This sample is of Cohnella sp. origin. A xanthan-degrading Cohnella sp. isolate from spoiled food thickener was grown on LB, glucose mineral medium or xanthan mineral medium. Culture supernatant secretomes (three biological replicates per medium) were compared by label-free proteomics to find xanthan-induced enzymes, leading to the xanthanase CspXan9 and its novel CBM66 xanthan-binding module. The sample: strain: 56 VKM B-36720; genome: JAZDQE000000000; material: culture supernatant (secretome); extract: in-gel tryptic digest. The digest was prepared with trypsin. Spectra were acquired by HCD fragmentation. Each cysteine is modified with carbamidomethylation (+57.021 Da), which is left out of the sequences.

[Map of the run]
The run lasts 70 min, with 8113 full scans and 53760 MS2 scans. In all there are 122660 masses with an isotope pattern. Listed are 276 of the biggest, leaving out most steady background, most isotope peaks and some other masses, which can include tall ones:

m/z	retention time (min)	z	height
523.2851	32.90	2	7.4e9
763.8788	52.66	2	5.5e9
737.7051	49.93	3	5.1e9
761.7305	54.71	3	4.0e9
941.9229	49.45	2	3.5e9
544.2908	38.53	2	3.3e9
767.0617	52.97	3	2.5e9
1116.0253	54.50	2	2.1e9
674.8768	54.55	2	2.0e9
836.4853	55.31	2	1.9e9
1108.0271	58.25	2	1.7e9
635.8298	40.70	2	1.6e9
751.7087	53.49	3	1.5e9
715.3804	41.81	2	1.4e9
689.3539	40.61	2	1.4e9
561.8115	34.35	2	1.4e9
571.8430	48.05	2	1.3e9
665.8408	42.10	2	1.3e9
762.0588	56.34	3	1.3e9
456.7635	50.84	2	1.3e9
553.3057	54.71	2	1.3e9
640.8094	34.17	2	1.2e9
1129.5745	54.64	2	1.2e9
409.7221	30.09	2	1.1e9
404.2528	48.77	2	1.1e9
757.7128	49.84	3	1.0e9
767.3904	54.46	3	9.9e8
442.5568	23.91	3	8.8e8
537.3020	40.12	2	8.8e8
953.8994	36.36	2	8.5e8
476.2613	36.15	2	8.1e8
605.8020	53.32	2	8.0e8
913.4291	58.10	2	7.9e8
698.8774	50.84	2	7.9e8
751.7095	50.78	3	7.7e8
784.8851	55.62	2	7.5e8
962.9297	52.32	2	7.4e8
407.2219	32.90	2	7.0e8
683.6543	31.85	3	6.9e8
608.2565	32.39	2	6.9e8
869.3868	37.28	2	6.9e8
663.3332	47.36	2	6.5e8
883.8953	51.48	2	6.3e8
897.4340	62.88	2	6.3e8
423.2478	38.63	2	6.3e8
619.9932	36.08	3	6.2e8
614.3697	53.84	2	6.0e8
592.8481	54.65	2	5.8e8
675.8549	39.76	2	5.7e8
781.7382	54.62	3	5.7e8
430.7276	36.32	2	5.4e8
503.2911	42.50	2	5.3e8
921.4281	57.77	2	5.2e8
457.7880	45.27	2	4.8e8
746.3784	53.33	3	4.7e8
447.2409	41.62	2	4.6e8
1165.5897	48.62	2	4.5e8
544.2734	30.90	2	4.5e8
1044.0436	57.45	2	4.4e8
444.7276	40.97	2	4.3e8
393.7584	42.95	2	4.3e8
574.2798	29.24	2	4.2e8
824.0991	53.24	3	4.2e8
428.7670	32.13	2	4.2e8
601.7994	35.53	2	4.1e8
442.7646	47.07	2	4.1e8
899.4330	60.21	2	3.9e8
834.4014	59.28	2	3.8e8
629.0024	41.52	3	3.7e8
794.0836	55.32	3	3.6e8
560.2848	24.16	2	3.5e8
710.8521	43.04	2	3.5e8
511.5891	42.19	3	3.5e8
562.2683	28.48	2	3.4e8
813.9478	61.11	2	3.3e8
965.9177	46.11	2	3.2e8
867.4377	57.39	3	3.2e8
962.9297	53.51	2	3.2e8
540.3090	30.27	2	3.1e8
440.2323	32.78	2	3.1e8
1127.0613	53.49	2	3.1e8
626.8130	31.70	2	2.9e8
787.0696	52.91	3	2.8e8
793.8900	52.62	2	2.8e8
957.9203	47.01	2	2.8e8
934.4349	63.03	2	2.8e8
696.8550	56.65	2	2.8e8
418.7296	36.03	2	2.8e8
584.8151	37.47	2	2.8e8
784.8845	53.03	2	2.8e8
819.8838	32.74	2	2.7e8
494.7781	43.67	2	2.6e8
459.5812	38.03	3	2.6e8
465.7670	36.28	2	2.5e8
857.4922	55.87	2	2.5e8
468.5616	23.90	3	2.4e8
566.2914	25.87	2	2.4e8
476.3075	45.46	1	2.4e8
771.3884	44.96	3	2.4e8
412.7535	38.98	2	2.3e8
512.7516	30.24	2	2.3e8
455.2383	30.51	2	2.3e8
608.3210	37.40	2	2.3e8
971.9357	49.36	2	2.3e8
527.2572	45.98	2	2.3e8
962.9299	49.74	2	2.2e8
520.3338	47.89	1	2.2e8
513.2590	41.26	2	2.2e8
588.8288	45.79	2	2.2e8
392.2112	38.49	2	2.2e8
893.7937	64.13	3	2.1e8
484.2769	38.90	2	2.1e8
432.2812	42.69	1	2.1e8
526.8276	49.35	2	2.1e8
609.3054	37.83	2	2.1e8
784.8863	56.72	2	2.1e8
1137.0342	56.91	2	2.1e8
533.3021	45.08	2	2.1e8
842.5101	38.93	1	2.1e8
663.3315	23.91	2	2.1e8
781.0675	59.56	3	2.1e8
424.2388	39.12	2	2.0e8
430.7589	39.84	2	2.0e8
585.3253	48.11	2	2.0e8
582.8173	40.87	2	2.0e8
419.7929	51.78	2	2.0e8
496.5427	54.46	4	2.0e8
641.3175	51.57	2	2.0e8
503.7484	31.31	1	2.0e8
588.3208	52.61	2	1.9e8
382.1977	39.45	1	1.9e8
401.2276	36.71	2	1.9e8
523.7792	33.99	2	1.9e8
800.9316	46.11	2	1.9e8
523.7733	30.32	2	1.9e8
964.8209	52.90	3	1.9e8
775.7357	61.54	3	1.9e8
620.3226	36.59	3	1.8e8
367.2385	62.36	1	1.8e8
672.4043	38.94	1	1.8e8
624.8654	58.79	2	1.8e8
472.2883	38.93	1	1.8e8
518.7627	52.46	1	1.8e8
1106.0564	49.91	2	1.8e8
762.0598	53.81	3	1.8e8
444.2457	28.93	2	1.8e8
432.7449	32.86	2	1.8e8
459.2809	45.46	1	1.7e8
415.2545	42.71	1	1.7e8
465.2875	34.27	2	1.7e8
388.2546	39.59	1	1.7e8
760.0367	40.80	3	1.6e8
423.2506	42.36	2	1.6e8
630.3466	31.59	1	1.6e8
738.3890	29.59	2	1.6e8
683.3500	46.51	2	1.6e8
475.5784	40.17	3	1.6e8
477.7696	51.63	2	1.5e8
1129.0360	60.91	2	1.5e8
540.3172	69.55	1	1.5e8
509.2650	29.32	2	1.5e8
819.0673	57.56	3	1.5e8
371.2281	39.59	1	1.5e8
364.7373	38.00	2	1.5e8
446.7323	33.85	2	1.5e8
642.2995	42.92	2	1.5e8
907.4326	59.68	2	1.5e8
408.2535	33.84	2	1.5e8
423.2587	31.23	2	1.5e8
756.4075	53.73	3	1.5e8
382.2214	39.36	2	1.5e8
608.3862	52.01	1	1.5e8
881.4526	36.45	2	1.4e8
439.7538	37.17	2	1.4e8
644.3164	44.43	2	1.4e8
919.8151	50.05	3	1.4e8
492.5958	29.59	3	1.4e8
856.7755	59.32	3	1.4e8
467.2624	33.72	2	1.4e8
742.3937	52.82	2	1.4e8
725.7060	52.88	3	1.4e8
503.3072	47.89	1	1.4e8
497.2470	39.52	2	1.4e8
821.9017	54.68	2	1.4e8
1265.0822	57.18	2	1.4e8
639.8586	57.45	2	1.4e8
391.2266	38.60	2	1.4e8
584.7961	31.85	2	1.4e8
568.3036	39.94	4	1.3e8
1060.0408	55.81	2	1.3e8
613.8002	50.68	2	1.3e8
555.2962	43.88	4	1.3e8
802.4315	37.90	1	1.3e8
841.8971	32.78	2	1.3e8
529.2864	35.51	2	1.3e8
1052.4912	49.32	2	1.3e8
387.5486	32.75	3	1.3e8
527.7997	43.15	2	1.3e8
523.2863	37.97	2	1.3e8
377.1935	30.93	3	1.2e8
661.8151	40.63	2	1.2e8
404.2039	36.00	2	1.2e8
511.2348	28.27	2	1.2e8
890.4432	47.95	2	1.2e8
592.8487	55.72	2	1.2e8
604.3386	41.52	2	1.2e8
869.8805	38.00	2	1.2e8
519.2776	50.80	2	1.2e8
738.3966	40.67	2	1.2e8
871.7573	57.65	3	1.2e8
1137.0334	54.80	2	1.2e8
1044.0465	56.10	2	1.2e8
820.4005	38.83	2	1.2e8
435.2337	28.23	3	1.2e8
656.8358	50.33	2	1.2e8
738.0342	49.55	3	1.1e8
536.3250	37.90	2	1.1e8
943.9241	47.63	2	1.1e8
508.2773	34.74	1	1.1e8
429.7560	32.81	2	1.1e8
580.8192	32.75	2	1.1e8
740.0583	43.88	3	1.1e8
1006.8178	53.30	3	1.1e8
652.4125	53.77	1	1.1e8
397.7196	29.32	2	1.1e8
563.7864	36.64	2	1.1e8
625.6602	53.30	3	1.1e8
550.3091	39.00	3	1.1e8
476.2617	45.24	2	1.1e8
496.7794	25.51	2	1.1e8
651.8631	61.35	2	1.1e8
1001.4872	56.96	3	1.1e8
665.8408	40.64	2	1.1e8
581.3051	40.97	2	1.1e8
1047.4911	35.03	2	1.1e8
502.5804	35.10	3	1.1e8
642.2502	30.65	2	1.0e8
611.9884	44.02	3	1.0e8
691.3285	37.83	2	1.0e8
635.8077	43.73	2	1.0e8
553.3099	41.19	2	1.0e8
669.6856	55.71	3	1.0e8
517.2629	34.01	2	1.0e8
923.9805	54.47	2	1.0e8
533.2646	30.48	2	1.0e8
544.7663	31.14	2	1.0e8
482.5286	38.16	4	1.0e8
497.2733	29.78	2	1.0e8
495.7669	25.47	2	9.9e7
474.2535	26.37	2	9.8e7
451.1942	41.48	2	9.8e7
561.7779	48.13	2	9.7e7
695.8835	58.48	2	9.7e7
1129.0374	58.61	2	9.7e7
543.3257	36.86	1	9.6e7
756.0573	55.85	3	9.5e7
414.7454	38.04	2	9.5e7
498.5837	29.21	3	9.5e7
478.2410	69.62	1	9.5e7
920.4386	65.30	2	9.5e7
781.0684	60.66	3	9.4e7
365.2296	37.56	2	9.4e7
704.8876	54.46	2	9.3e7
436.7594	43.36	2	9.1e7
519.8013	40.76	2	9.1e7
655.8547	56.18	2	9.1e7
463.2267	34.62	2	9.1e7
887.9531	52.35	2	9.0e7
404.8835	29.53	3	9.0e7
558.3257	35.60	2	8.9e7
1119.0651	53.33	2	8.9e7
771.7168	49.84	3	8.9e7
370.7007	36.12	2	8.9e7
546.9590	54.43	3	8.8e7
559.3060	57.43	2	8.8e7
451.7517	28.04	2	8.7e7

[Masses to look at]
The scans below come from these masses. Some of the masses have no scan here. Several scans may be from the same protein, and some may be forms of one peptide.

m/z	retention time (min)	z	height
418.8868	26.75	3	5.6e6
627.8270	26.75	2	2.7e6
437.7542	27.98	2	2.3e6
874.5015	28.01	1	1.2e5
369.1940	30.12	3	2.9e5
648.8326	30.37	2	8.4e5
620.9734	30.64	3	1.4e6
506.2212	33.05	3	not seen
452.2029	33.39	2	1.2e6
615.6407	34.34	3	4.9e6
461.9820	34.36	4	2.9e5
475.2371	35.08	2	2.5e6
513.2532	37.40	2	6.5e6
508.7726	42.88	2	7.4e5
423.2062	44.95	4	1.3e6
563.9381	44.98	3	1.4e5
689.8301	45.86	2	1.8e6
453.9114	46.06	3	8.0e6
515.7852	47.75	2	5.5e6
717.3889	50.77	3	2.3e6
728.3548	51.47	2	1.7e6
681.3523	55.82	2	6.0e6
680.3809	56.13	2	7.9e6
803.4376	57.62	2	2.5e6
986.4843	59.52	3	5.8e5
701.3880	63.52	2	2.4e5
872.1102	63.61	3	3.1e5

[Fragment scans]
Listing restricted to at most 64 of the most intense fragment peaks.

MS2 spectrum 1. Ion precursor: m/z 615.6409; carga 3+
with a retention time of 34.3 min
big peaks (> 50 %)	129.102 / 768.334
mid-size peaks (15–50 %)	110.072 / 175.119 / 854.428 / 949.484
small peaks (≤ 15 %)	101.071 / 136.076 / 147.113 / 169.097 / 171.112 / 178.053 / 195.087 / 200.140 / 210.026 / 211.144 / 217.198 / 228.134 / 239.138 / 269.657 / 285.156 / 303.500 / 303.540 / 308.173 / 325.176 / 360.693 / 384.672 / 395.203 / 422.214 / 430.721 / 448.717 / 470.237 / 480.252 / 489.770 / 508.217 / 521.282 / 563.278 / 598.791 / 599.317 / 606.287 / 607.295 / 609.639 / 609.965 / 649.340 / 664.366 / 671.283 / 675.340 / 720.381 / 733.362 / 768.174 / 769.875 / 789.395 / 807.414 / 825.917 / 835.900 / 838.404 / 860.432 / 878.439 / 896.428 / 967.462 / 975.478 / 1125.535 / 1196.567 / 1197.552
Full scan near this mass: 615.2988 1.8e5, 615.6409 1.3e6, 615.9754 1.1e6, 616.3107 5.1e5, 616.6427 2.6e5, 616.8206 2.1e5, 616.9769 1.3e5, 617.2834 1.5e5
Interpreted peaks: 175.119 is y1, 508.217 is y4, 671.283 is y5, 768.334 is y6, 384.672 is y6 2+, 896.428 is y7, 448.717 is y7 2+, 967.462 is y8, 1125.535 is y10, 563.278 is y10 2+, 1196.567 is y11, 598.791 is y11 2+, 825.917 is y15 2+, 854.428 is y16 2+, 195.087 is b2, 308.173 is b3, 422.214 is b4, 521.282 is b5, 649.340 is b6, 325.176 is b6 2+, 720.381 is b7, 360.693 is b7 2+, 807.414 is b8, 878.439 is b9, 949.484 is b10, 835.900 is b16 2+, 789.395 is b8-H2O, 395.203 is b8-H2O 2+, 860.432 is b9-H2O, 430.721 is b9-H2O 2+, 769.875 is b15-NH3 2+, 609.639 is parent-H2O 3+, 609.965 is parent-NH3 3+, 171.112 is int(GI), 200.140 is int(AK), 228.134 is int(IN), 285.156 is int(GIN), 101.071 is Q immonium, 110.072 is H immonium, 136.076 is Y immonium
Matches: {"HGINVQASAAKPYSMDR": "99%"}
From: Argininosuccinate synthase (argG, A0ABT6TX54, Cohnella hashimotonis)

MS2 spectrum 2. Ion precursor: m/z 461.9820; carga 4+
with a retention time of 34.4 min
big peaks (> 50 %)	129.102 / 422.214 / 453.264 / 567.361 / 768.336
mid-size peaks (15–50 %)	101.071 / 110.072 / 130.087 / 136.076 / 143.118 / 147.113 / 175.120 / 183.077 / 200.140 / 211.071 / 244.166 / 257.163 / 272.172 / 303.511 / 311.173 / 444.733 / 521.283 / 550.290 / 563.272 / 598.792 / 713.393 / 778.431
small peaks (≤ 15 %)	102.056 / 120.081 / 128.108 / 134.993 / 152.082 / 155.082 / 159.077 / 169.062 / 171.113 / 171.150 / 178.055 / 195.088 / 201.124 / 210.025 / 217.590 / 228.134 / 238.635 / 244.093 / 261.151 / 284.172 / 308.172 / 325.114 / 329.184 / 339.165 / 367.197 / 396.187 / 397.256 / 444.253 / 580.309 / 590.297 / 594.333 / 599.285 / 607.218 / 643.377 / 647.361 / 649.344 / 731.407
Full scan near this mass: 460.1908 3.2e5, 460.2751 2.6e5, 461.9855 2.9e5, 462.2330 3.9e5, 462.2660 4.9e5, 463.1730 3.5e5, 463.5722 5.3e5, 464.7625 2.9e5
The same neutral mass as scan 1, in a different charge state and at about the same time. The peaks in common include that scan's b3, b4, b5, b6, y1, y6, y10 2+ and y11 2+.
Interpreted peaks: 175.120 is y1, 768.336 is y6, 563.272 is y10 2+, 598.792 is y11 2+, 195.088 is b2, 308.172 is b3, 422.214 is b4, 521.283 is b5, 649.344 is b6, 101.071 is Q immonium, 110.072 is H immonium, 136.076 is Y immonium
Matches: {"HGINVQASAAKPYSMDR": "99%"}
From: Argininosuccinate synthase (argG, A0ABT6TX54, Cohnella hashimotonis)

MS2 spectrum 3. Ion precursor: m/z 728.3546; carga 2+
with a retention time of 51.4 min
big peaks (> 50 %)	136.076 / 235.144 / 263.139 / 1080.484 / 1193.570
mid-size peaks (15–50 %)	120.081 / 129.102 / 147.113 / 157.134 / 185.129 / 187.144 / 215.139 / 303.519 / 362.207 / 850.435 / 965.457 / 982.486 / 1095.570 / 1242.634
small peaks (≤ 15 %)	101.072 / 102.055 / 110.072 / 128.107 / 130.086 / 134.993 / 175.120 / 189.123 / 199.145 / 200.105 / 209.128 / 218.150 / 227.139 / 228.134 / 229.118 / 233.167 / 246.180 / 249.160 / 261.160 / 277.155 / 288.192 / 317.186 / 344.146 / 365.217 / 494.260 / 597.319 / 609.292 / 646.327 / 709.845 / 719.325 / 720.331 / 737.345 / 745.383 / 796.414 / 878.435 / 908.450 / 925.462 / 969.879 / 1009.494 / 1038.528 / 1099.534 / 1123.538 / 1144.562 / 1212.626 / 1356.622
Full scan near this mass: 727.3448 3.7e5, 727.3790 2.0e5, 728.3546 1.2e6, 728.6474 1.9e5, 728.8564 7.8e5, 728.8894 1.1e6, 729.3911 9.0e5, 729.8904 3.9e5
Interpreted peaks: 147.113 is y1, 218.150 is y2, 365.217 is y3, 494.260 is y4, 609.292 is y5, 737.345 is y6, 850.435 is y7, 965.457 is y8, 1080.484 is y9, 1193.570 is y10, 1356.622 is y11, 263.139 is b2, 129.102 is y1-H2O, 130.086 is y1-NH3, 235.144 is a2, 229.118 is int(ID), 249.160 is int(YI-CO), 277.155 is int(YI), 344.146 is int(IDD), 101.072 is Q immonium, 102.055 is E immonium, 120.081 is F immonium, 136.076 is Y immonium
Matches: {"VYIDDLQDEFAK": "99%"}
From: Argininosuccinate synthase (argG, A0ABT6TX54, Cohnella hashimotonis)

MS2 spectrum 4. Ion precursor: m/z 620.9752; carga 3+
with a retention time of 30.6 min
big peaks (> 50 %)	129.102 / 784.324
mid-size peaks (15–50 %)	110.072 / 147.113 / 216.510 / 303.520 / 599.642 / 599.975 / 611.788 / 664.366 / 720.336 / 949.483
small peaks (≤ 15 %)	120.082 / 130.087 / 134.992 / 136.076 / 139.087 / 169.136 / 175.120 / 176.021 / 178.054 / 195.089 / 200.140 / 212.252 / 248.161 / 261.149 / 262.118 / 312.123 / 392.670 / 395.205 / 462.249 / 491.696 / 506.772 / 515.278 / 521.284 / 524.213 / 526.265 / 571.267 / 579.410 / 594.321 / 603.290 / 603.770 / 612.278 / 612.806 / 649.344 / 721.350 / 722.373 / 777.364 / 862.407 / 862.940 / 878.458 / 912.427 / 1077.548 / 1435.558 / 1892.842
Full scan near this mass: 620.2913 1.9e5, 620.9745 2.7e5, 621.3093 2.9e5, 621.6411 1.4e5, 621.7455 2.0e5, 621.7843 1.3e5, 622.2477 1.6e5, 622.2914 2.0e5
Against scan 1, the neutral mass is about 16.00 Da heavier. The peaks in common include scan 1's b2, b5, b6, b9, b10 and y1. Moved by the same mass, divided by the ion's charge: that scan's y4 to 524.213, y6 to 784.324, y6 2+ to 392.670, y7 to 912.427, y10 2+ to 571.267.
Interpreted peaks: 175.120 is y1, 524.213 is y4, 784.324 is y6, 392.670 is y6 2+, 912.427 is y7, 571.267 is y10 2+, 777.364 is y14 2+, 195.089 is b2, 521.284 is b5, 261.149 is b5 2+, 649.344 is b6, 878.458 is b9, 949.483 is b10, 720.336 is y6-CH4SO, 395.205 is b8-H2O 2+, 599.642 is parent-CH4SO 3+, 110.072 is H immonium, 136.076 is Y immonium, 599.975 is parent-CH4SO 3+ 13C
Matches: {"HGINVQASAAKPYSM[Oxidation]DR": "99%"}
From: Argininosuccinate synthase (argG, A0ABT6TX54, Cohnella hashimotonis)

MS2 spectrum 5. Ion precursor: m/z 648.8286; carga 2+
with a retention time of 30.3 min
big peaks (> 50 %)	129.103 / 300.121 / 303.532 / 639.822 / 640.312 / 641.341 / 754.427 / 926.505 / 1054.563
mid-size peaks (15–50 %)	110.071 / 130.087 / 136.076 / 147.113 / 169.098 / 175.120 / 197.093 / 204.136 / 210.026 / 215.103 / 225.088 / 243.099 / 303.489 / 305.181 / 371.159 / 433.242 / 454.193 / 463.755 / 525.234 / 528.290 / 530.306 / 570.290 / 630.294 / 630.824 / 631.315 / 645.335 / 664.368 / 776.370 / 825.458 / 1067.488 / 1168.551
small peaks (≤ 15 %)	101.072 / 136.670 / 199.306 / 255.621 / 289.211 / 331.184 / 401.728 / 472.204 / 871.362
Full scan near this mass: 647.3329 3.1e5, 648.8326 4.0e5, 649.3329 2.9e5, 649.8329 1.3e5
Interpreted peaks: 147.113 is y1, 204.136 is y2, 305.181 is y3, 433.242 is y5, 570.290 is y6, 641.341 is y7, 754.427 is y8, 825.458 is y9, 926.505 is y10, 463.755 is y10 2+, 1054.563 is y12, 243.099 is b2, 300.121 is b3, 371.159 is b4, 472.204 is b5, 129.103 is y1-H2O, 130.087 is y1-NH3, 225.088 is b2-H2O, 454.193 is b5-H2O, 525.234 is b6-H2O, 215.103 is a2, 639.822 is parent-H2O 2+, 640.312 is parent-NH3 2+, 110.071 is H immonium
Matches: {"[Acetyl]-AEGATAIAHGATGK": "90%"}
From: Argininosuccinate synthase (argG, A0ABT6TX54, Cohnella hashimotonis)

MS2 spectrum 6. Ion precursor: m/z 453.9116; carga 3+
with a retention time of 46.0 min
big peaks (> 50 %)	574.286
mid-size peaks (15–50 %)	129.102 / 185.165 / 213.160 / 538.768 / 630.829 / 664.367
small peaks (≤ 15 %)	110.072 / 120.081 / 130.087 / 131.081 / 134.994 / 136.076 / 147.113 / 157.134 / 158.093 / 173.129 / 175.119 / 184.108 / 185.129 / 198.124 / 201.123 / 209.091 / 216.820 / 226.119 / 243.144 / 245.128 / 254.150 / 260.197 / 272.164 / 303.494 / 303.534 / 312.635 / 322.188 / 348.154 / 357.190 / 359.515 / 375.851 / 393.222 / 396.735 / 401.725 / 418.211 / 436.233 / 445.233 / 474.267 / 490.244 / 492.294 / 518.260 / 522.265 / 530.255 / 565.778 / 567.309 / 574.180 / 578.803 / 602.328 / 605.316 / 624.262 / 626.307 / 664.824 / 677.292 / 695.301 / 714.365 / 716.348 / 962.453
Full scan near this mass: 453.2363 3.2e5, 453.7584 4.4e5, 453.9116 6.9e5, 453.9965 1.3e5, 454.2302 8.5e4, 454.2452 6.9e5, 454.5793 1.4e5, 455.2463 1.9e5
Interpreted peaks: 175.119 is y1, 322.188 is y2, 393.222 is y3, 522.265 is y4, 490.244 is y7 2+, 538.768 is y8 2+, 359.515 is y8 3+, 574.286 is y9 2+, 630.829 is y10 2+, 213.160 is b2, 158.093 is y1-NH3, 962.453 is y7-NH3, 530.255 is y8-NH3 2+, 565.778 is y9-NH3 2+, 185.165 is a2, 157.134 is int(IA-CO), 185.129 is int(IA), 348.154 is int(EAF), 120.081 is F immonium
Matches: {"VIAPWRDEAFR": "80%", "VLAPWRDEAFR": "20%"}
The I/L forms fit the peaks equally well.
From: Argininosuccinate synthase (argG, A0ABT6TX54, Cohnella hashimotonis)

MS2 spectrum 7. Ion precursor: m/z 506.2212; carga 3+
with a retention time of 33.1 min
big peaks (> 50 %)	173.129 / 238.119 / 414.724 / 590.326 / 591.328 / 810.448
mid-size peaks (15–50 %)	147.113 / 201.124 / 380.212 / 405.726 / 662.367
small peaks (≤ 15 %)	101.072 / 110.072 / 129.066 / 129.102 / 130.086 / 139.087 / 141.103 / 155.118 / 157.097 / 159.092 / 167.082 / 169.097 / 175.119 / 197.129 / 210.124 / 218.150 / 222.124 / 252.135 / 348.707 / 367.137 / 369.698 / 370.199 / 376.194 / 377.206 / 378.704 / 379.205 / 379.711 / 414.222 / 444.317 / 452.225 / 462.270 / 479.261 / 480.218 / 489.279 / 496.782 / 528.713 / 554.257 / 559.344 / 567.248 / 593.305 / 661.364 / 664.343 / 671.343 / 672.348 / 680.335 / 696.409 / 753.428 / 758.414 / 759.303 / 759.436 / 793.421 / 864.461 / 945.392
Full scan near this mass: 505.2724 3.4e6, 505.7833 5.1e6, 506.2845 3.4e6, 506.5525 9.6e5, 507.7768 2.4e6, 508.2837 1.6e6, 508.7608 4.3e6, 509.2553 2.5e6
Interpreted peaks: 147.113 is y1, 759.303 is y6, 945.392 is y7, 129.102 is y1-H2O, 130.086 is y1-NH3, 528.713 is y8-NH3 2+, 554.257 is b5-H2O, 101.072 is a1, 110.072 is H immonium, 159.092 is W immonium
Matches: {"QISDQWGEECHK": "90%"}
From: Uncharacterized protein (KB449_17375, A0ABT6TLR5, Cohnella hashimotonis)

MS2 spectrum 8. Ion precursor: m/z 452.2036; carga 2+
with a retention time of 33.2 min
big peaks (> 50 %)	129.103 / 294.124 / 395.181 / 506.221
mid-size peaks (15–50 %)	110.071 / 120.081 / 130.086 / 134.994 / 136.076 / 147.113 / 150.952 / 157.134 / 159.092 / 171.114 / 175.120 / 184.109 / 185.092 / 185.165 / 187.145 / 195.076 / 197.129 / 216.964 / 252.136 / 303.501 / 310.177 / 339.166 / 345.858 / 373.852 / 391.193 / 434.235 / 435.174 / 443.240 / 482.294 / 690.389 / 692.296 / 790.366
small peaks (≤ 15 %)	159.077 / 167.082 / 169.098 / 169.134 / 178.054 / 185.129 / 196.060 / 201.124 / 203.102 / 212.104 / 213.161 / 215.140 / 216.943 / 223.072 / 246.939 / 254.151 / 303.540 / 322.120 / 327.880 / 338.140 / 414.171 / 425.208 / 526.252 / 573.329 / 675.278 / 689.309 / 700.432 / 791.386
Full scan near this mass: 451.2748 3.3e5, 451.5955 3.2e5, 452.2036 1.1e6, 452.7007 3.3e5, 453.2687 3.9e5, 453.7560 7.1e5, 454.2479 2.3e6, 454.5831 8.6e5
Interpreted peaks: 175.120 is y1, 391.193 is y3, 506.221 is y4, 692.296 is y5, 395.181 is y6 2+, 212.104 is b2, 675.278 is y5-NH3, 338.140 is y5-NH3 2+, 195.076 is b2-NH3, 184.109 is a2, 159.092 is W immonium
Matches: {"NPWDTDR": "98%"}
From: Glutamyl-tRNA(Gln) amidotransferase subunit A (gatA, A0ABT6TL19, Cohnella hashimotonis)

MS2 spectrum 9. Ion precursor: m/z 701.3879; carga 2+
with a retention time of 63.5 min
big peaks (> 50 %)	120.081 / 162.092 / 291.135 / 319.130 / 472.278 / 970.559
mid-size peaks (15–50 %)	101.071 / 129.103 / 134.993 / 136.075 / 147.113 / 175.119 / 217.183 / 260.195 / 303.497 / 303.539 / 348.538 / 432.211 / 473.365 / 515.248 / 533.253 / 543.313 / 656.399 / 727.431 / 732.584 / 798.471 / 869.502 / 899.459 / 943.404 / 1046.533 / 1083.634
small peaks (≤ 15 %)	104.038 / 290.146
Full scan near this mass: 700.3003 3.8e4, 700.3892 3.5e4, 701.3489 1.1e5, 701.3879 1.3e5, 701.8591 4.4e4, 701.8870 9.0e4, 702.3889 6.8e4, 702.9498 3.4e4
Interpreted peaks: 147.113 is y1, 260.195 is y2, 472.278 is y4, 543.313 is y5, 656.399 is y6, 727.431 is y7, 798.471 is y8, 869.502 is y9, 970.559 is y10, 1083.634 is y11, 319.130 is b2, 432.211 is b3, 533.253 is b4, 129.103 is y1-H2O, 515.248 is b4-H2O, 162.092 is a1, 291.135 is a2, 120.081 is F immonium
Matches: {"[Acetyl]-FELTAAALAPDIK": "90%"}
From: Argininosuccinate synthase (argG, A0ABT6TX54, Cohnella hashimotonis)

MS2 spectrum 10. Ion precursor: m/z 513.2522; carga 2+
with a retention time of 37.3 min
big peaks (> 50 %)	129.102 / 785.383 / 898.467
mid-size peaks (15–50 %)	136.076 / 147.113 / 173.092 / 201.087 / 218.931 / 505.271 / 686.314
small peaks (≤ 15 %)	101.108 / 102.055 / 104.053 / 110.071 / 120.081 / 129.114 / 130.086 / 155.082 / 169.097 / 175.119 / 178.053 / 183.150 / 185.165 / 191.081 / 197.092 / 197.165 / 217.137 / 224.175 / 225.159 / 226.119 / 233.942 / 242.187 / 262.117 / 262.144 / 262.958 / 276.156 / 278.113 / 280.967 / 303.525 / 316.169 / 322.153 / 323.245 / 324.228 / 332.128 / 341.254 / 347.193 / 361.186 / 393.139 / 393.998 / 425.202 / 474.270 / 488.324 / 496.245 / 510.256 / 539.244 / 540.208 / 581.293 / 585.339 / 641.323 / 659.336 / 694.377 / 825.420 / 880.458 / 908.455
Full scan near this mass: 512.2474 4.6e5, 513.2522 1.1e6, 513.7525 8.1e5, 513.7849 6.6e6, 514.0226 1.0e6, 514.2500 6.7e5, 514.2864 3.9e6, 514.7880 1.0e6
Interpreted peaks: 147.113 is y1, 276.156 is y2, 347.193 is y3, 510.256 is y4, 581.293 is y5, 694.377 is y6, 825.420 is y7, 201.087 is b2, 332.128 is b3, 129.102 is y1-H2O, 130.086 is y1-NH3, 173.092 is a2, 316.169 is int(MIA), 101.108 is K immonium, 102.055 is E immonium, 104.053 is M immonium, 136.076 is Y immonium
Matches: {"AEMIAYAEK": "99%"}
From: Argininosuccinate synthase (argG, A0ABT6TX54, Cohnella hashimotonis)

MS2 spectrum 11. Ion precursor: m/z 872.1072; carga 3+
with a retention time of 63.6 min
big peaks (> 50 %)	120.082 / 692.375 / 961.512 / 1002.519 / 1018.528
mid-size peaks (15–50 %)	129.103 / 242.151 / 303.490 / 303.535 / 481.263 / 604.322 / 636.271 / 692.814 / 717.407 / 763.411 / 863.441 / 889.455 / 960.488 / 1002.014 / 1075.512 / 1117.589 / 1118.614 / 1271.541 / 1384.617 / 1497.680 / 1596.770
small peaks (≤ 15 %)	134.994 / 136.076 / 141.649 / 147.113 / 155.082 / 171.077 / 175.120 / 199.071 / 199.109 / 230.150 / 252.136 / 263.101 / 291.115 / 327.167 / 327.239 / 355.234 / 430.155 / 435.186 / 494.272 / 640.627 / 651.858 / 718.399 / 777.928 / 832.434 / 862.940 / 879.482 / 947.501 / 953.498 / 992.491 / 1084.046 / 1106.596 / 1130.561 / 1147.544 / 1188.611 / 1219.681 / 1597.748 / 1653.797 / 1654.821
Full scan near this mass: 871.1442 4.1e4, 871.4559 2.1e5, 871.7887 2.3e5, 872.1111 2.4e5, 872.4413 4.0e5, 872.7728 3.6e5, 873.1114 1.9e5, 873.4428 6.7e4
Interpreted peaks: 175.120 is y1, 494.272 is y4, 692.375 is y6, 763.411 is y7, 961.512 is y9, 481.263 is y9 2+, 1018.528 is y10, 1117.589 is y11, 263.101 is b2, 1271.541 is b10, 636.271 is b10 2+, 1384.617 is b11, 692.814 is b11 2+, 1497.680 is b12, 1596.770 is b13, 1653.797 is b14, 155.082 is int(GP), 199.109 is int(PT), 327.167 is int(GPTA), 120.082 is F immonium
Matches: {"DFDQAFERFDLIVGPTAPTTAFR": "90%"}
From: Glutamyl-tRNA(Gln) amidotransferase subunit A (gatA, A0ABT6TL19, Cohnella hashimotonis)

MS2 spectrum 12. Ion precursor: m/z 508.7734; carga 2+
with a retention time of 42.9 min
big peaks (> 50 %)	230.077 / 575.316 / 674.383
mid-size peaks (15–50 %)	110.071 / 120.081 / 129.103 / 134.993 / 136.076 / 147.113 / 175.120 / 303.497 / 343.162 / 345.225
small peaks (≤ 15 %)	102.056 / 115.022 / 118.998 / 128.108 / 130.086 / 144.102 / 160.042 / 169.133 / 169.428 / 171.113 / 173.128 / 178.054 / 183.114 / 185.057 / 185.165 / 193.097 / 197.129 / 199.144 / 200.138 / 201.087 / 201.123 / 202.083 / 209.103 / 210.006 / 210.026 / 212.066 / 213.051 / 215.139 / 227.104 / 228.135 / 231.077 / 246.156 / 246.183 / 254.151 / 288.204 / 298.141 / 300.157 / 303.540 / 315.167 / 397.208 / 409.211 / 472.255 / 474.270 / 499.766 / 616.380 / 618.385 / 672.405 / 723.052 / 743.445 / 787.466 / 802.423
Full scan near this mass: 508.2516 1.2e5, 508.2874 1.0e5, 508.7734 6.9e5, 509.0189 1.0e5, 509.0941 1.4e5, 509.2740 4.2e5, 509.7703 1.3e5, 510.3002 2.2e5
Interpreted peaks: 175.120 is y1, 288.204 is y2, 345.225 is y3, 474.270 is y4, 575.316 is y5, 674.383 is y6, 787.466 is y7, 230.077 is b2, 343.162 is b3, 212.066 is b2-H2O, 213.051 is b2-NH3, 202.083 is a2, 315.167 is a3, 499.766 is parent-H2O 2+, 171.113 is int(GL), 173.128 is int(VT-CO), 183.114 is int(VT-H2O), 200.138 is int(NI-CO), 201.123 is int(VT), 228.135 is int(NI), 300.157 is int(EGL), 102.056 is E immonium
Matches: {"DNIVTEGLR": "99%"}
From: Glutamyl-tRNA(Gln) amidotransferase subunit A (gatA, A0ABT6TL19, Cohnella hashimotonis)

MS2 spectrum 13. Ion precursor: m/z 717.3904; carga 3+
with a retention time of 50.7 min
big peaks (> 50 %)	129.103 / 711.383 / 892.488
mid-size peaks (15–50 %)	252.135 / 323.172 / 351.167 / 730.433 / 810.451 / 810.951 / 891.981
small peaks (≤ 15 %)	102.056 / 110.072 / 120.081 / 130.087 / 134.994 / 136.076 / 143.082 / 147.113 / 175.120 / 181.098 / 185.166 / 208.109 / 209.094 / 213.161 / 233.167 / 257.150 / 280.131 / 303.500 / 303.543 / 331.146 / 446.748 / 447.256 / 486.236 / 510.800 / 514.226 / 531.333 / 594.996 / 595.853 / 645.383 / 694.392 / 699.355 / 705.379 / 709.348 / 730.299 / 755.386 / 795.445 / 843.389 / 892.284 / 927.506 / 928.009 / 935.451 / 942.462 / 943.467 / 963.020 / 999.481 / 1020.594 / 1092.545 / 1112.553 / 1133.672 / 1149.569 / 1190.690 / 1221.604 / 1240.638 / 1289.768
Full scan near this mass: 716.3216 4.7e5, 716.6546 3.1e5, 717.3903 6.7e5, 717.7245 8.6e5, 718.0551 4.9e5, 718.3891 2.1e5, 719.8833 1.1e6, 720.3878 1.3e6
Interpreted peaks: 175.120 is y1, 531.333 is y5, 694.392 is y6, 795.445 is y7, 892.488 is y8, 446.748 is y8 2+, 1020.594 is y9, 510.800 is y9 2+, 1133.672 is y10, 1190.690 is y11, 595.853 is y11 2+, 1289.768 is y12, 645.383 is y12 2+, 730.433 is y14 2+, 810.451 is y15 2+, 891.981 is y16 2+, 927.506 is y17 2+, 963.020 is y18 2+, 208.109 is b2-H2O, 209.094 is b2-NH3, 280.131 is b3-NH3, 351.167 is b4-NH3, 514.226 is b5-NH3, 730.299 is b7-H2O, 843.389 is b8-H2O, 942.462 is b9-H2O, 999.481 is b10-H2O, 1112.553 is b11-H2O, 1240.638 is b12-H2O, 711.383 is parent-H2O 3+, 143.082 is int(AA), 185.166 is int(IV-CO), 213.161 is int(IV), 331.146 is int(CGI), 136.076 is Y immonium, 810.951 is y15 2+ 13C, 928.009 is y17 2+ 13C, 943.467 is b9-H2O 13C
Matches: {"QPAAYCGIVGLKPTYGLVSR": "99%"}
From: Glutamyl-tRNA(Gln) amidotransferase subunit A (gatA, A0ABT6TL19, Cohnella hashimotonis)

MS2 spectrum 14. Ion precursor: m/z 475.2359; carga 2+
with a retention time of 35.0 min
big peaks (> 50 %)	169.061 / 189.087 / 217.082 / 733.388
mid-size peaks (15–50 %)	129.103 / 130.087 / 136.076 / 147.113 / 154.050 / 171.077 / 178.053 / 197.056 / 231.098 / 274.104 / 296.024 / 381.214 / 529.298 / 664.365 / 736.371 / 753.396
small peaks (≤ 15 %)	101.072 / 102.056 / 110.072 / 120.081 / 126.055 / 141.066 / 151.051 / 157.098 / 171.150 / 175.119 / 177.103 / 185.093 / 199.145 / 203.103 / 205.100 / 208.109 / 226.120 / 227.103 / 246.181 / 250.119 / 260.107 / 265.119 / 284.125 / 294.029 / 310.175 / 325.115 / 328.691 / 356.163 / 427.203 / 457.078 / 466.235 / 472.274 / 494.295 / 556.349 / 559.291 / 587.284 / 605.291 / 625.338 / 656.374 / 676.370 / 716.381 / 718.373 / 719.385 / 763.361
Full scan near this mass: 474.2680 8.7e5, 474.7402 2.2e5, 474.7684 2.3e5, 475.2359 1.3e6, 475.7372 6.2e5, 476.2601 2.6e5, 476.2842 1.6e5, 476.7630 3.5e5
Interpreted peaks: 147.113 is y1, 246.181 is y2, 472.274 is y4, 529.298 is y5, 676.370 is y6, 733.388 is y7, 217.082 is b2, 274.104 is b3, 129.103 is y1-H2O, 130.087 is y1-NH3, 189.087 is a2, 284.125 is int(GPE), 102.056 is E immonium, 120.081 is F immonium
Matches: {"SEGFGPEVK": "99%"}
From: Glutamyl-tRNA(Gln) amidotransferase subunit A (gatA, A0ABT6TL19, Cohnella hashimotonis)

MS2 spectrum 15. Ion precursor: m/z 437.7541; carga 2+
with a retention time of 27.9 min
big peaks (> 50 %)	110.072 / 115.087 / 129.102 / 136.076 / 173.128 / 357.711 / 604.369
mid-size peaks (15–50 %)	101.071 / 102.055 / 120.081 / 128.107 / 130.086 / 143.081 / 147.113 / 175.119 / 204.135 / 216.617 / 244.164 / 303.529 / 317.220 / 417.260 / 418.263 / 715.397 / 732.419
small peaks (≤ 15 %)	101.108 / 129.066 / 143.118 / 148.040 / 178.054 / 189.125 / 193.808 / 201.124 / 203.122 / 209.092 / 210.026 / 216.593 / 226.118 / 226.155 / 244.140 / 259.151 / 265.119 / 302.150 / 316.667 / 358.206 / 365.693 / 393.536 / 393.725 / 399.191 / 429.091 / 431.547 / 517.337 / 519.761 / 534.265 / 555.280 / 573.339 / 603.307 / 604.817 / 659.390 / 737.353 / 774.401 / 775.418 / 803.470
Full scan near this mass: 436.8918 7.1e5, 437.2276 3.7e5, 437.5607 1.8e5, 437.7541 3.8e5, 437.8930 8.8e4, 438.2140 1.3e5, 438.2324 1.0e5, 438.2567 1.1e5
Interpreted peaks: 147.113 is y1, 204.135 is y2, 317.220 is y3, 418.263 is y4, 517.337 is y5, 604.369 is y6, 732.419 is y7, 803.470 is y8, 143.081 is b2, 129.102 is y1-H2O, 130.086 is y1-NH3, 201.124 is y4-NH3 2+, 715.397 is y7-NH3, 357.711 is y7-H2O 2+, 358.206 is y7-NH3 2+, 393.725 is y8-NH3 2+, 115.087 is a2, 101.071 is Q immonium, 101.108 is K immonium
Matches: {"AAQSVTIGK": "99%"}
From: Glutamyl-tRNA(Gln) amidotransferase subunit A (gatA, A0ABT6TL19, Cohnella hashimotonis)

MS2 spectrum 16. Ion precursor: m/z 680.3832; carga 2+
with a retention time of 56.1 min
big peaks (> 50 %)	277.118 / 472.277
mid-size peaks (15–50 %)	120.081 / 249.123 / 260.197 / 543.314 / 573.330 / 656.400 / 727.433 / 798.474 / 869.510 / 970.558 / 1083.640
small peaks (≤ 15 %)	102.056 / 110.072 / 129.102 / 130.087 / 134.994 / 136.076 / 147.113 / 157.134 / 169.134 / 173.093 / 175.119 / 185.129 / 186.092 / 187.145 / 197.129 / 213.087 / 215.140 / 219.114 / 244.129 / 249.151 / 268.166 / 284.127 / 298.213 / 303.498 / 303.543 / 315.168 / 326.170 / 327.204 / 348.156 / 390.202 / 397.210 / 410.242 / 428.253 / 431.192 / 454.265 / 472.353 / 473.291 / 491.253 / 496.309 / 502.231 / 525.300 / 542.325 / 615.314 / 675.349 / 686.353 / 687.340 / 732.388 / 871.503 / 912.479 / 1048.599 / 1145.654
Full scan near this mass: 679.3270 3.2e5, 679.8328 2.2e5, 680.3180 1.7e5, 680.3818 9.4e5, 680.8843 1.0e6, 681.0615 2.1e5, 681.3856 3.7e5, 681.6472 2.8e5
Relative to scan 9, the neutral mass is about 42.01 Da lighter. The peaks in common include that scan's y4, y5, y6, y7, y8, y9, y10 and y11. Moved by the same mass: scan 9's b2 to 277.118, b3 to 390.202, b4 to 491.253.
Interpreted peaks: 147.113 is y1, 260.197 is y2, 472.277 is y4, 543.314 is y5, 656.400 is y6, 727.433 is y7, 798.474 is y8, 869.510 is y9, 970.558 is y10, 1083.640 is y11, 542.325 is y11 2+, 277.118 is b2, 390.202 is b3, 491.253 is b4, 129.102 is y1-H2O, 130.087 is y1-NH3, 454.265 is y4-H2O, 525.300 is y5-H2O, 615.314 is b6-H2O, 686.353 is b7-H2O, 249.123 is a2, 157.134 is int(AL-CO), 173.093 is int(TA), 185.129 is int(AL), 187.145 is int(LT-CO), 197.129 is int(LT-H2O), 213.087 is int(PD), 215.140 is int(LT), 244.129 is int(TAA), 284.127 is int(APD), 315.168 is int(TAAA), 326.170 is int(PDI), 327.204 is int(AAAL), 397.210 is int(LAPD), 102.056 is E immonium, 120.081 is F immonium
Matches: {"FELTAAALAPDIK": "99%"}
From: Argininosuccinate synthase (argG, A0ABT6TX54, Cohnella hashimotonis)

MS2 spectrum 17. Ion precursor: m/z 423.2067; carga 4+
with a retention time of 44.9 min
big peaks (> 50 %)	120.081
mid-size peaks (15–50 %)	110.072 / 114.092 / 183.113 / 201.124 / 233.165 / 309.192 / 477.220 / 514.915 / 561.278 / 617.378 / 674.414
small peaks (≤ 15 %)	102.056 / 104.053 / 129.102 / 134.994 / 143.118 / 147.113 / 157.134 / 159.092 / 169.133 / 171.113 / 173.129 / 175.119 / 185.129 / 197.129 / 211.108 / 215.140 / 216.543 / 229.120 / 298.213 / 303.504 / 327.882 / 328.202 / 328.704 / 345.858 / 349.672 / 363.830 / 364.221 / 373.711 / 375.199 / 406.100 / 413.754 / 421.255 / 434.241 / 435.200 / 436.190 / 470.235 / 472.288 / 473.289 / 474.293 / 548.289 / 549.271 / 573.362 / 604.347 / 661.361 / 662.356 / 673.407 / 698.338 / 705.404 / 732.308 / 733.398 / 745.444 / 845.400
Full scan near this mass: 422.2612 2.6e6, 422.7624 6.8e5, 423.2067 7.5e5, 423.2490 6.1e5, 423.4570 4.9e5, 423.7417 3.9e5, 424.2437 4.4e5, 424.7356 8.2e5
Interpreted peaks: 175.119 is y1, 375.199 is y3, 561.278 is y4, 698.338 is y5, 349.672 is y5 2+, 477.220 is y11 3+, 514.915 is y12 3+, 233.165 is a2, 845.400 is parent 2+, 470.235 is int(SRPE), 102.056 is E immonium, 104.053 is M immonium, 110.072 is H immonium, 120.081 is F immonium, 159.092 is W immonium
Matches: {"FLSRPEMMHWAER": "90%"}
From: Uncharacterized protein (KB449_17375, A0ABT6TLR5, Cohnella hashimotonis)

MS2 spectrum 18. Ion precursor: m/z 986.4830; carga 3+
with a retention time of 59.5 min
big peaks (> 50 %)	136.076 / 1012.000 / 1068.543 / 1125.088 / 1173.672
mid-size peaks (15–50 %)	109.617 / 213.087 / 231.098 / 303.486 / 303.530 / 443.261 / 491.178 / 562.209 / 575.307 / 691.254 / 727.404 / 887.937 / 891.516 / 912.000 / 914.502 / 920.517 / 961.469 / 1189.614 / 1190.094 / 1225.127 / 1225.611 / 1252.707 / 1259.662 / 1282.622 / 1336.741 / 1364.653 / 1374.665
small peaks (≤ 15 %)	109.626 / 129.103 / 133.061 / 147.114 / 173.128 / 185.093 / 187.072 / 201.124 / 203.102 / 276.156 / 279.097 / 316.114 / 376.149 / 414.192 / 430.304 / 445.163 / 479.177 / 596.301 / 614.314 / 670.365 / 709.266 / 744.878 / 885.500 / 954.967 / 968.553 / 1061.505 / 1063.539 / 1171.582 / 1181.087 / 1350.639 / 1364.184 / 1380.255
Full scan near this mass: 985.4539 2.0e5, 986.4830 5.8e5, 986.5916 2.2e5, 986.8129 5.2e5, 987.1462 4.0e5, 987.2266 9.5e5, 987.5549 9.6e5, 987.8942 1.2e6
Interpreted peaks: 147.114 is y1, 276.156 is y2, 203.102 is y3 2+, 575.307 is y5, 1061.505 is y9, 1189.614 is y10, 1374.665 is y12, 887.937 is y16 2+, 961.469 is y17 2+, 1012.000 is y18 2+, 1068.543 is y19 2+, 1125.088 is y20 2+, 1225.127 is y22 2+, 1282.622 is y23 2+, 1364.184 is y24 2+, 231.098 is b2, 709.266 is b6, 129.103 is y1-H2O, 1171.582 is y10-H2O, 1181.087 is y21-NH3 2+, 213.087 is b2-H2O, 376.149 is b3-H2O, 491.178 is b4-H2O, 562.209 is b5-H2O, 691.254 is b6-H2O, 187.072 is int(DA), 279.097 is int(YD), 316.114 is int(DAE), 479.177 is int(YDAE), 136.076 is Y immonium
Matches: {"ETYDAEIITFTADIGQKEELDGLEEK": "99%"}
From: Argininosuccinate synthase (argG, A0ABT6TX54, Cohnella hashimotonis)

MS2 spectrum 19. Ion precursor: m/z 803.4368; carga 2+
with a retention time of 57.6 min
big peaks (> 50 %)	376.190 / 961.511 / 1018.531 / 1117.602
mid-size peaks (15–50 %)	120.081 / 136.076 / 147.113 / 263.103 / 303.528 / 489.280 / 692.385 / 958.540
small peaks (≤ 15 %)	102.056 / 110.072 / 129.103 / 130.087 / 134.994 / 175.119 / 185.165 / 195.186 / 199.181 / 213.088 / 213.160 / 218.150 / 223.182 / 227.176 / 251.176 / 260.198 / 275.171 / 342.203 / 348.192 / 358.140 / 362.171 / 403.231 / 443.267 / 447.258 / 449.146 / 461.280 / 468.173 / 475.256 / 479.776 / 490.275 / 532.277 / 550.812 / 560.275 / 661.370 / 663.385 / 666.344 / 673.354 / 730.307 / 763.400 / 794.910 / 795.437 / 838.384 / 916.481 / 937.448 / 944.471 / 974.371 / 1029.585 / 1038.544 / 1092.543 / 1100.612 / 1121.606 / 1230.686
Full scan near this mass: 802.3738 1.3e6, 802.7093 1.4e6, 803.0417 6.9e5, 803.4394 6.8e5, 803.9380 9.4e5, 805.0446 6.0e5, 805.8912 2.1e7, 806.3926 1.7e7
Compared with scan 11, the neutral mass is about 1008.44 Da lighter. Recurring here: scan 11's y1, y9, y10 and y11. Moved by the same mass: scan 11's b10 to 263.103 (b2 here).
Interpreted peaks: 175.119 is y1, 961.511 is y9, 1018.531 is y10, 1117.602 is y11, 1230.686 is y12, 263.103 is b2, 376.190 is b3, 663.385 is y13-H2O 2+, 348.192 is a3, 185.165 is int(IV-CO), 199.181 is int(LI-CO), 213.160 is int(IV), 227.176 is int(LI), 342.203 is int(DLI), 120.081 is F immonium
Matches: {"FDLIVGPTAPTTAFR": "99%"}
From: Glutamyl-tRNA(Gln) amidotransferase subunit A (gatA, A0ABT6TL19, Cohnella hashimotonis)

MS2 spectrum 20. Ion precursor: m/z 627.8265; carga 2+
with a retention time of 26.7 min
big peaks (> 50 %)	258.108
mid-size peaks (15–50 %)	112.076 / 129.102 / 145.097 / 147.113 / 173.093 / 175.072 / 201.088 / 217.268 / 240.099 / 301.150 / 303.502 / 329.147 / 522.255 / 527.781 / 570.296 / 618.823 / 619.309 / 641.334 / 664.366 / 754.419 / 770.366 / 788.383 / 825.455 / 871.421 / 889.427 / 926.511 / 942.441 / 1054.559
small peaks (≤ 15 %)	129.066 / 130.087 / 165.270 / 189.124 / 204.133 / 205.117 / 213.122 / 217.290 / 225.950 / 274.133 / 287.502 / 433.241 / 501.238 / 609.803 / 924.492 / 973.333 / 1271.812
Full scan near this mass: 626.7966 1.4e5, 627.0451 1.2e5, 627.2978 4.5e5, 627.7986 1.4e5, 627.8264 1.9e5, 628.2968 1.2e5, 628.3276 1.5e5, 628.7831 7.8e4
Relative to scan 5, the neutral mass is about 42.00 Da lighter. The peaks in common include that scan's y2, y5, y6, y7, y8, y9, y10 and y12. Moved by the same mass: scan 5's b2 to 201.088, b4 to 329.147.
Interpreted peaks: 147.113 is y1, 204.133 is y2, 433.241 is y5, 570.296 is y6, 641.334 is y7, 754.419 is y8, 825.455 is y9, 926.511 is y10, 1054.559 is y12, 527.781 is y12 2+, 201.088 is b2, 258.108 is b3, 329.147 is b4, 501.238 is b6, 129.102 is y1-H2O, 130.087 is y1-NH3, 240.099 is b3-H2O, 173.093 is a2, 301.150 is a4, 618.823 is parent-H2O 2+, 619.309 is parent-NH3 2+, 129.066 is int(GA)
Matches: {"AEGATAIAHGATGK": "99%"}
From: Argininosuccinate synthase (argG, A0ABT6TX54, Cohnella hashimotonis)

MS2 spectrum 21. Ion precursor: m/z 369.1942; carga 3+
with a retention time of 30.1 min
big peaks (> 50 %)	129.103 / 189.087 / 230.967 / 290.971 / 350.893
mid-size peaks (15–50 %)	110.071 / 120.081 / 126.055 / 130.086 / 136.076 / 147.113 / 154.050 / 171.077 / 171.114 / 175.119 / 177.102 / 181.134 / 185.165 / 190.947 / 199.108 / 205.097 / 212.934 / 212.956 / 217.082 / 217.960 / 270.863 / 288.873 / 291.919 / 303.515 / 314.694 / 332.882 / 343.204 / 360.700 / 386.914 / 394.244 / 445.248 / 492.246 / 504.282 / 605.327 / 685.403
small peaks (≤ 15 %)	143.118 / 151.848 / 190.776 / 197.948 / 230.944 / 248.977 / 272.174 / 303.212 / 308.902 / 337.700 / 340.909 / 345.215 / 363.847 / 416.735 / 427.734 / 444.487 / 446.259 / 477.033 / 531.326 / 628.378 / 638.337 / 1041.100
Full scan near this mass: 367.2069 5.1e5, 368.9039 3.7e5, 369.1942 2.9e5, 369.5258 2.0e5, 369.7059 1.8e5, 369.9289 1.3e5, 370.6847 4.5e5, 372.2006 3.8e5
Relative to scan 14, this peptide measures about 156.10 Da heavier. Shared peaks include scan 14's b2. Shifted by that mass: that scan's y1 to 303.212 (y2 here), y4 to 628.378 (y5 here), y5 to 685.403 (y6 here).
Interpreted peaks: 175.119 is y1, 303.212 is y2, 531.326 is y4, 628.378 is y5, 314.694 is y5 2+, 685.403 is y6, 343.204 is y6 2+, 416.735 is y7 2+, 445.248 is y8 2+, 217.082 is b2, 189.087 is a2, 120.081 is F immonium
Matches: {"SEGFGPEVKR": "99%"}
From: Glutamyl-tRNA(Gln) amidotransferase subunit A (gatA, A0ABT6TL19, Cohnella hashimotonis)

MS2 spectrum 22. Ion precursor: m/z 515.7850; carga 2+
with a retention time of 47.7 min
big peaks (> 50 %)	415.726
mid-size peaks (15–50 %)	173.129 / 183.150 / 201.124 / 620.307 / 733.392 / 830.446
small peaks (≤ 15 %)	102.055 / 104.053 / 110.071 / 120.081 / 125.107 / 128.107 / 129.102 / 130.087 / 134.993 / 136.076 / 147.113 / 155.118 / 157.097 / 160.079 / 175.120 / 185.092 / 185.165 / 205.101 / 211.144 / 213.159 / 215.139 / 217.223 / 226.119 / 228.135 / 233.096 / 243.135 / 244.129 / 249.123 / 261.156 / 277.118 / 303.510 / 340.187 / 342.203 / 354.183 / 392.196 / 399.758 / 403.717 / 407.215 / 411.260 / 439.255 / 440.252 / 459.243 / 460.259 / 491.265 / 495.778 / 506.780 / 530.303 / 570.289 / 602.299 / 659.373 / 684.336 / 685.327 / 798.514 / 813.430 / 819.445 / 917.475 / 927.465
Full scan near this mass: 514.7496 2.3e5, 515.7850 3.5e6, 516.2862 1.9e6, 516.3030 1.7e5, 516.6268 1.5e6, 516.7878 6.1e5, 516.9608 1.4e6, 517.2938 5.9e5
Interpreted peaks: 147.113 is y1, 261.156 is y2, 392.196 is y3, 491.265 is y4, 620.307 is y5, 733.392 is y6, 830.446 is y7, 415.726 is y7 2+, 917.475 is y8, 459.243 is y8 2+, 201.124 is b2, 411.260 is b4, 129.102 is y1-H2O, 130.087 is y1-NH3, 244.129 is y2-NH3, 602.299 is y5-H2O, 407.215 is y7-NH3 2+, 173.129 is a2, 506.780 is parent-H2O 2+, 157.097 is int(SP-CO), 183.150 is int(PL-CO), 185.092 is int(SP), 211.144 is int(PL), 215.139 is int(LE-CO), 243.135 is int(LE), 340.187 is int(PLE), 342.203 is int(LEV), 439.255 is int(PLEV), 684.336 is int(PLEVMN), 102.055 is E immonium, 104.053 is M immonium
Matches: {"LSPLEVMNK": "99%"}
From: Argininosuccinate synthase (argG, A0ABT6TX54, Cohnella hashimotonis)

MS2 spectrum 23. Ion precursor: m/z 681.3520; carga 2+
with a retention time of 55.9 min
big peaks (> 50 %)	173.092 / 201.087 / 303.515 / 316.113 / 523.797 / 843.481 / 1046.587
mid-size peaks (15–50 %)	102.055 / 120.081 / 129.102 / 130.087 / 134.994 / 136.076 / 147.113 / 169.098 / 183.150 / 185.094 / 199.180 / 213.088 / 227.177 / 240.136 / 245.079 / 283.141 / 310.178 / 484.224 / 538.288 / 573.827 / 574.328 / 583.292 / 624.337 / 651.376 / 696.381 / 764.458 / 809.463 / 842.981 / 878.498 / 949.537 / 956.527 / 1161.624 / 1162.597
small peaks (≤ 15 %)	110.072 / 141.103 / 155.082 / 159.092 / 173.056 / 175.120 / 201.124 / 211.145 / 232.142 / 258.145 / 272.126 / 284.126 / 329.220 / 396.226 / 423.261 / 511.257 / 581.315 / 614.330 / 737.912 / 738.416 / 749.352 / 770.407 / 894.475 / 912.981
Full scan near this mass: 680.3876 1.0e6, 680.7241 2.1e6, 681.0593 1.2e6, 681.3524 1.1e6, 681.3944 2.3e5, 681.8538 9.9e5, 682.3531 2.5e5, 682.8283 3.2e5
Interpreted peaks: 147.113 is y1, 310.178 is y2, 423.261 is y3, 538.288 is y4, 651.376 is y5, 764.458 is y6, 878.498 is y7, 949.537 is y8, 1046.587 is y9, 523.797 is y9 2+, 1161.624 is y10, 581.315 is y10 2+, 201.087 is b2, 316.113 is b3, 129.102 is y1-H2O, 130.087 is y1-NH3, 173.092 is a2, 141.103 is int(PA-CO), 169.098 is int(PA), 185.094 is int(DP-CO), 199.180 is int(LL-CO), 213.088 is int(DP), 227.177 is int(LL), 245.079 is int(ED), 283.141 is int(PAN), 284.126 is int(DPA), 396.226 is int(PANL), 624.337 is int(PANLLD), 102.055 is E immonium, 136.076 is Y immonium
Matches: {"AEDPANLLDLYK": "99%"}
From: Glutamyl-tRNA(Gln) amidotransferase subunit A (gatA, A0ABT6TL19, Cohnella hashimotonis)

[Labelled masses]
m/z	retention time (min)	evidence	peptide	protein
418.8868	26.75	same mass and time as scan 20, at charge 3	AEGATAIAHGATGK	argG
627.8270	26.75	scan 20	AEGATAIAHGATGK	argG
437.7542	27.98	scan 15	AAQSVTIGK	gatA
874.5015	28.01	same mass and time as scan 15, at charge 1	AAQSVTIGK	gatA
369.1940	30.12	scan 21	SEGFGPEVKR	gatA
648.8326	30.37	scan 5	[Acetyl]-AEGATAIAHGATGK	argG
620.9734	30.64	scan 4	HGINVQASAAKPYSM[Oxidation]DR	argG
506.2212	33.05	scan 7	QISDQWGEECHK	Uncharacterized protein (A0ABT6TLR5)
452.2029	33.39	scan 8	NPWDTDR	gatA
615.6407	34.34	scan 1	HGINVQASAAKPYSMDR	argG
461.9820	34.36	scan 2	HGINVQASAAKPYSMDR	argG
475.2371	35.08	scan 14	SEGFGPEVK	gatA
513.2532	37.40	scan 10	AEMIAYAEK	argG
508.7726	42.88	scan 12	DNIVTEGLR	gatA
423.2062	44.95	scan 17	FLSRPEMMHWAER	Uncharacterized protein (A0ABT6TLR5)
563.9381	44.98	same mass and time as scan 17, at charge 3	FLSRPEMMHWAER	Uncharacterized protein (A0ABT6TLR5)
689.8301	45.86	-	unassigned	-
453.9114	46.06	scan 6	VIAPWRDEAFR (I or L uncertain)	argG
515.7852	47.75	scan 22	LSPLEVMNK	argG
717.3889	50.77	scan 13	QPAAYCGIVGLKPTYGLVSR	gatA
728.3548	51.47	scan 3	VYIDDLQDEFAK	argG
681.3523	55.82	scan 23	AEDPANLLDLYK	gatA
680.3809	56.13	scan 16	FELTAAALAPDIK	argG
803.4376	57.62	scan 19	FDLIVGPTAPTTAFR	gatA
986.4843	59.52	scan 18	ETYDAEIITFTADIGQKEELDGLEEK	argG
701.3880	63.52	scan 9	[Acetyl]-FELTAAALAPDIK	argG
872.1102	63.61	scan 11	DFDQAFERFDLIVGPTAPTTAFR	gatA

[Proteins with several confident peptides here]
- Scans 1, 2, 3, 4, 5, 6, 9, 10, 16, 18, 20 and 22: 8 peptides of Argininosuccinate synthase (argG, A0ABT6TX54, Cohnella hashimotonis). These scans cover residues 25-50, 59-70, 108-121, 128-151, 158-183 and 244-252 of its 412 residues.
- Scans 7 and 17: 2 peptides of Uncharacterized protein (KB449_17375, A0ABT6TLR5, Cohnella hashimotonis). These scans cover residues 29-53 of its 77 residues.
- Scans 8, 11, 12, 13, 14, 15, 19, 21 and 23: 9 peptides of Glutamyl-tRNA(Gln) amidotransferase subunit A (gatA, A0ABT6TL19, Cohnella hashimotonis). These scans cover residues 78-86, 111-119, 141-147, 179-198, 331-342, 346-355 and 386-408 of its 483 residues.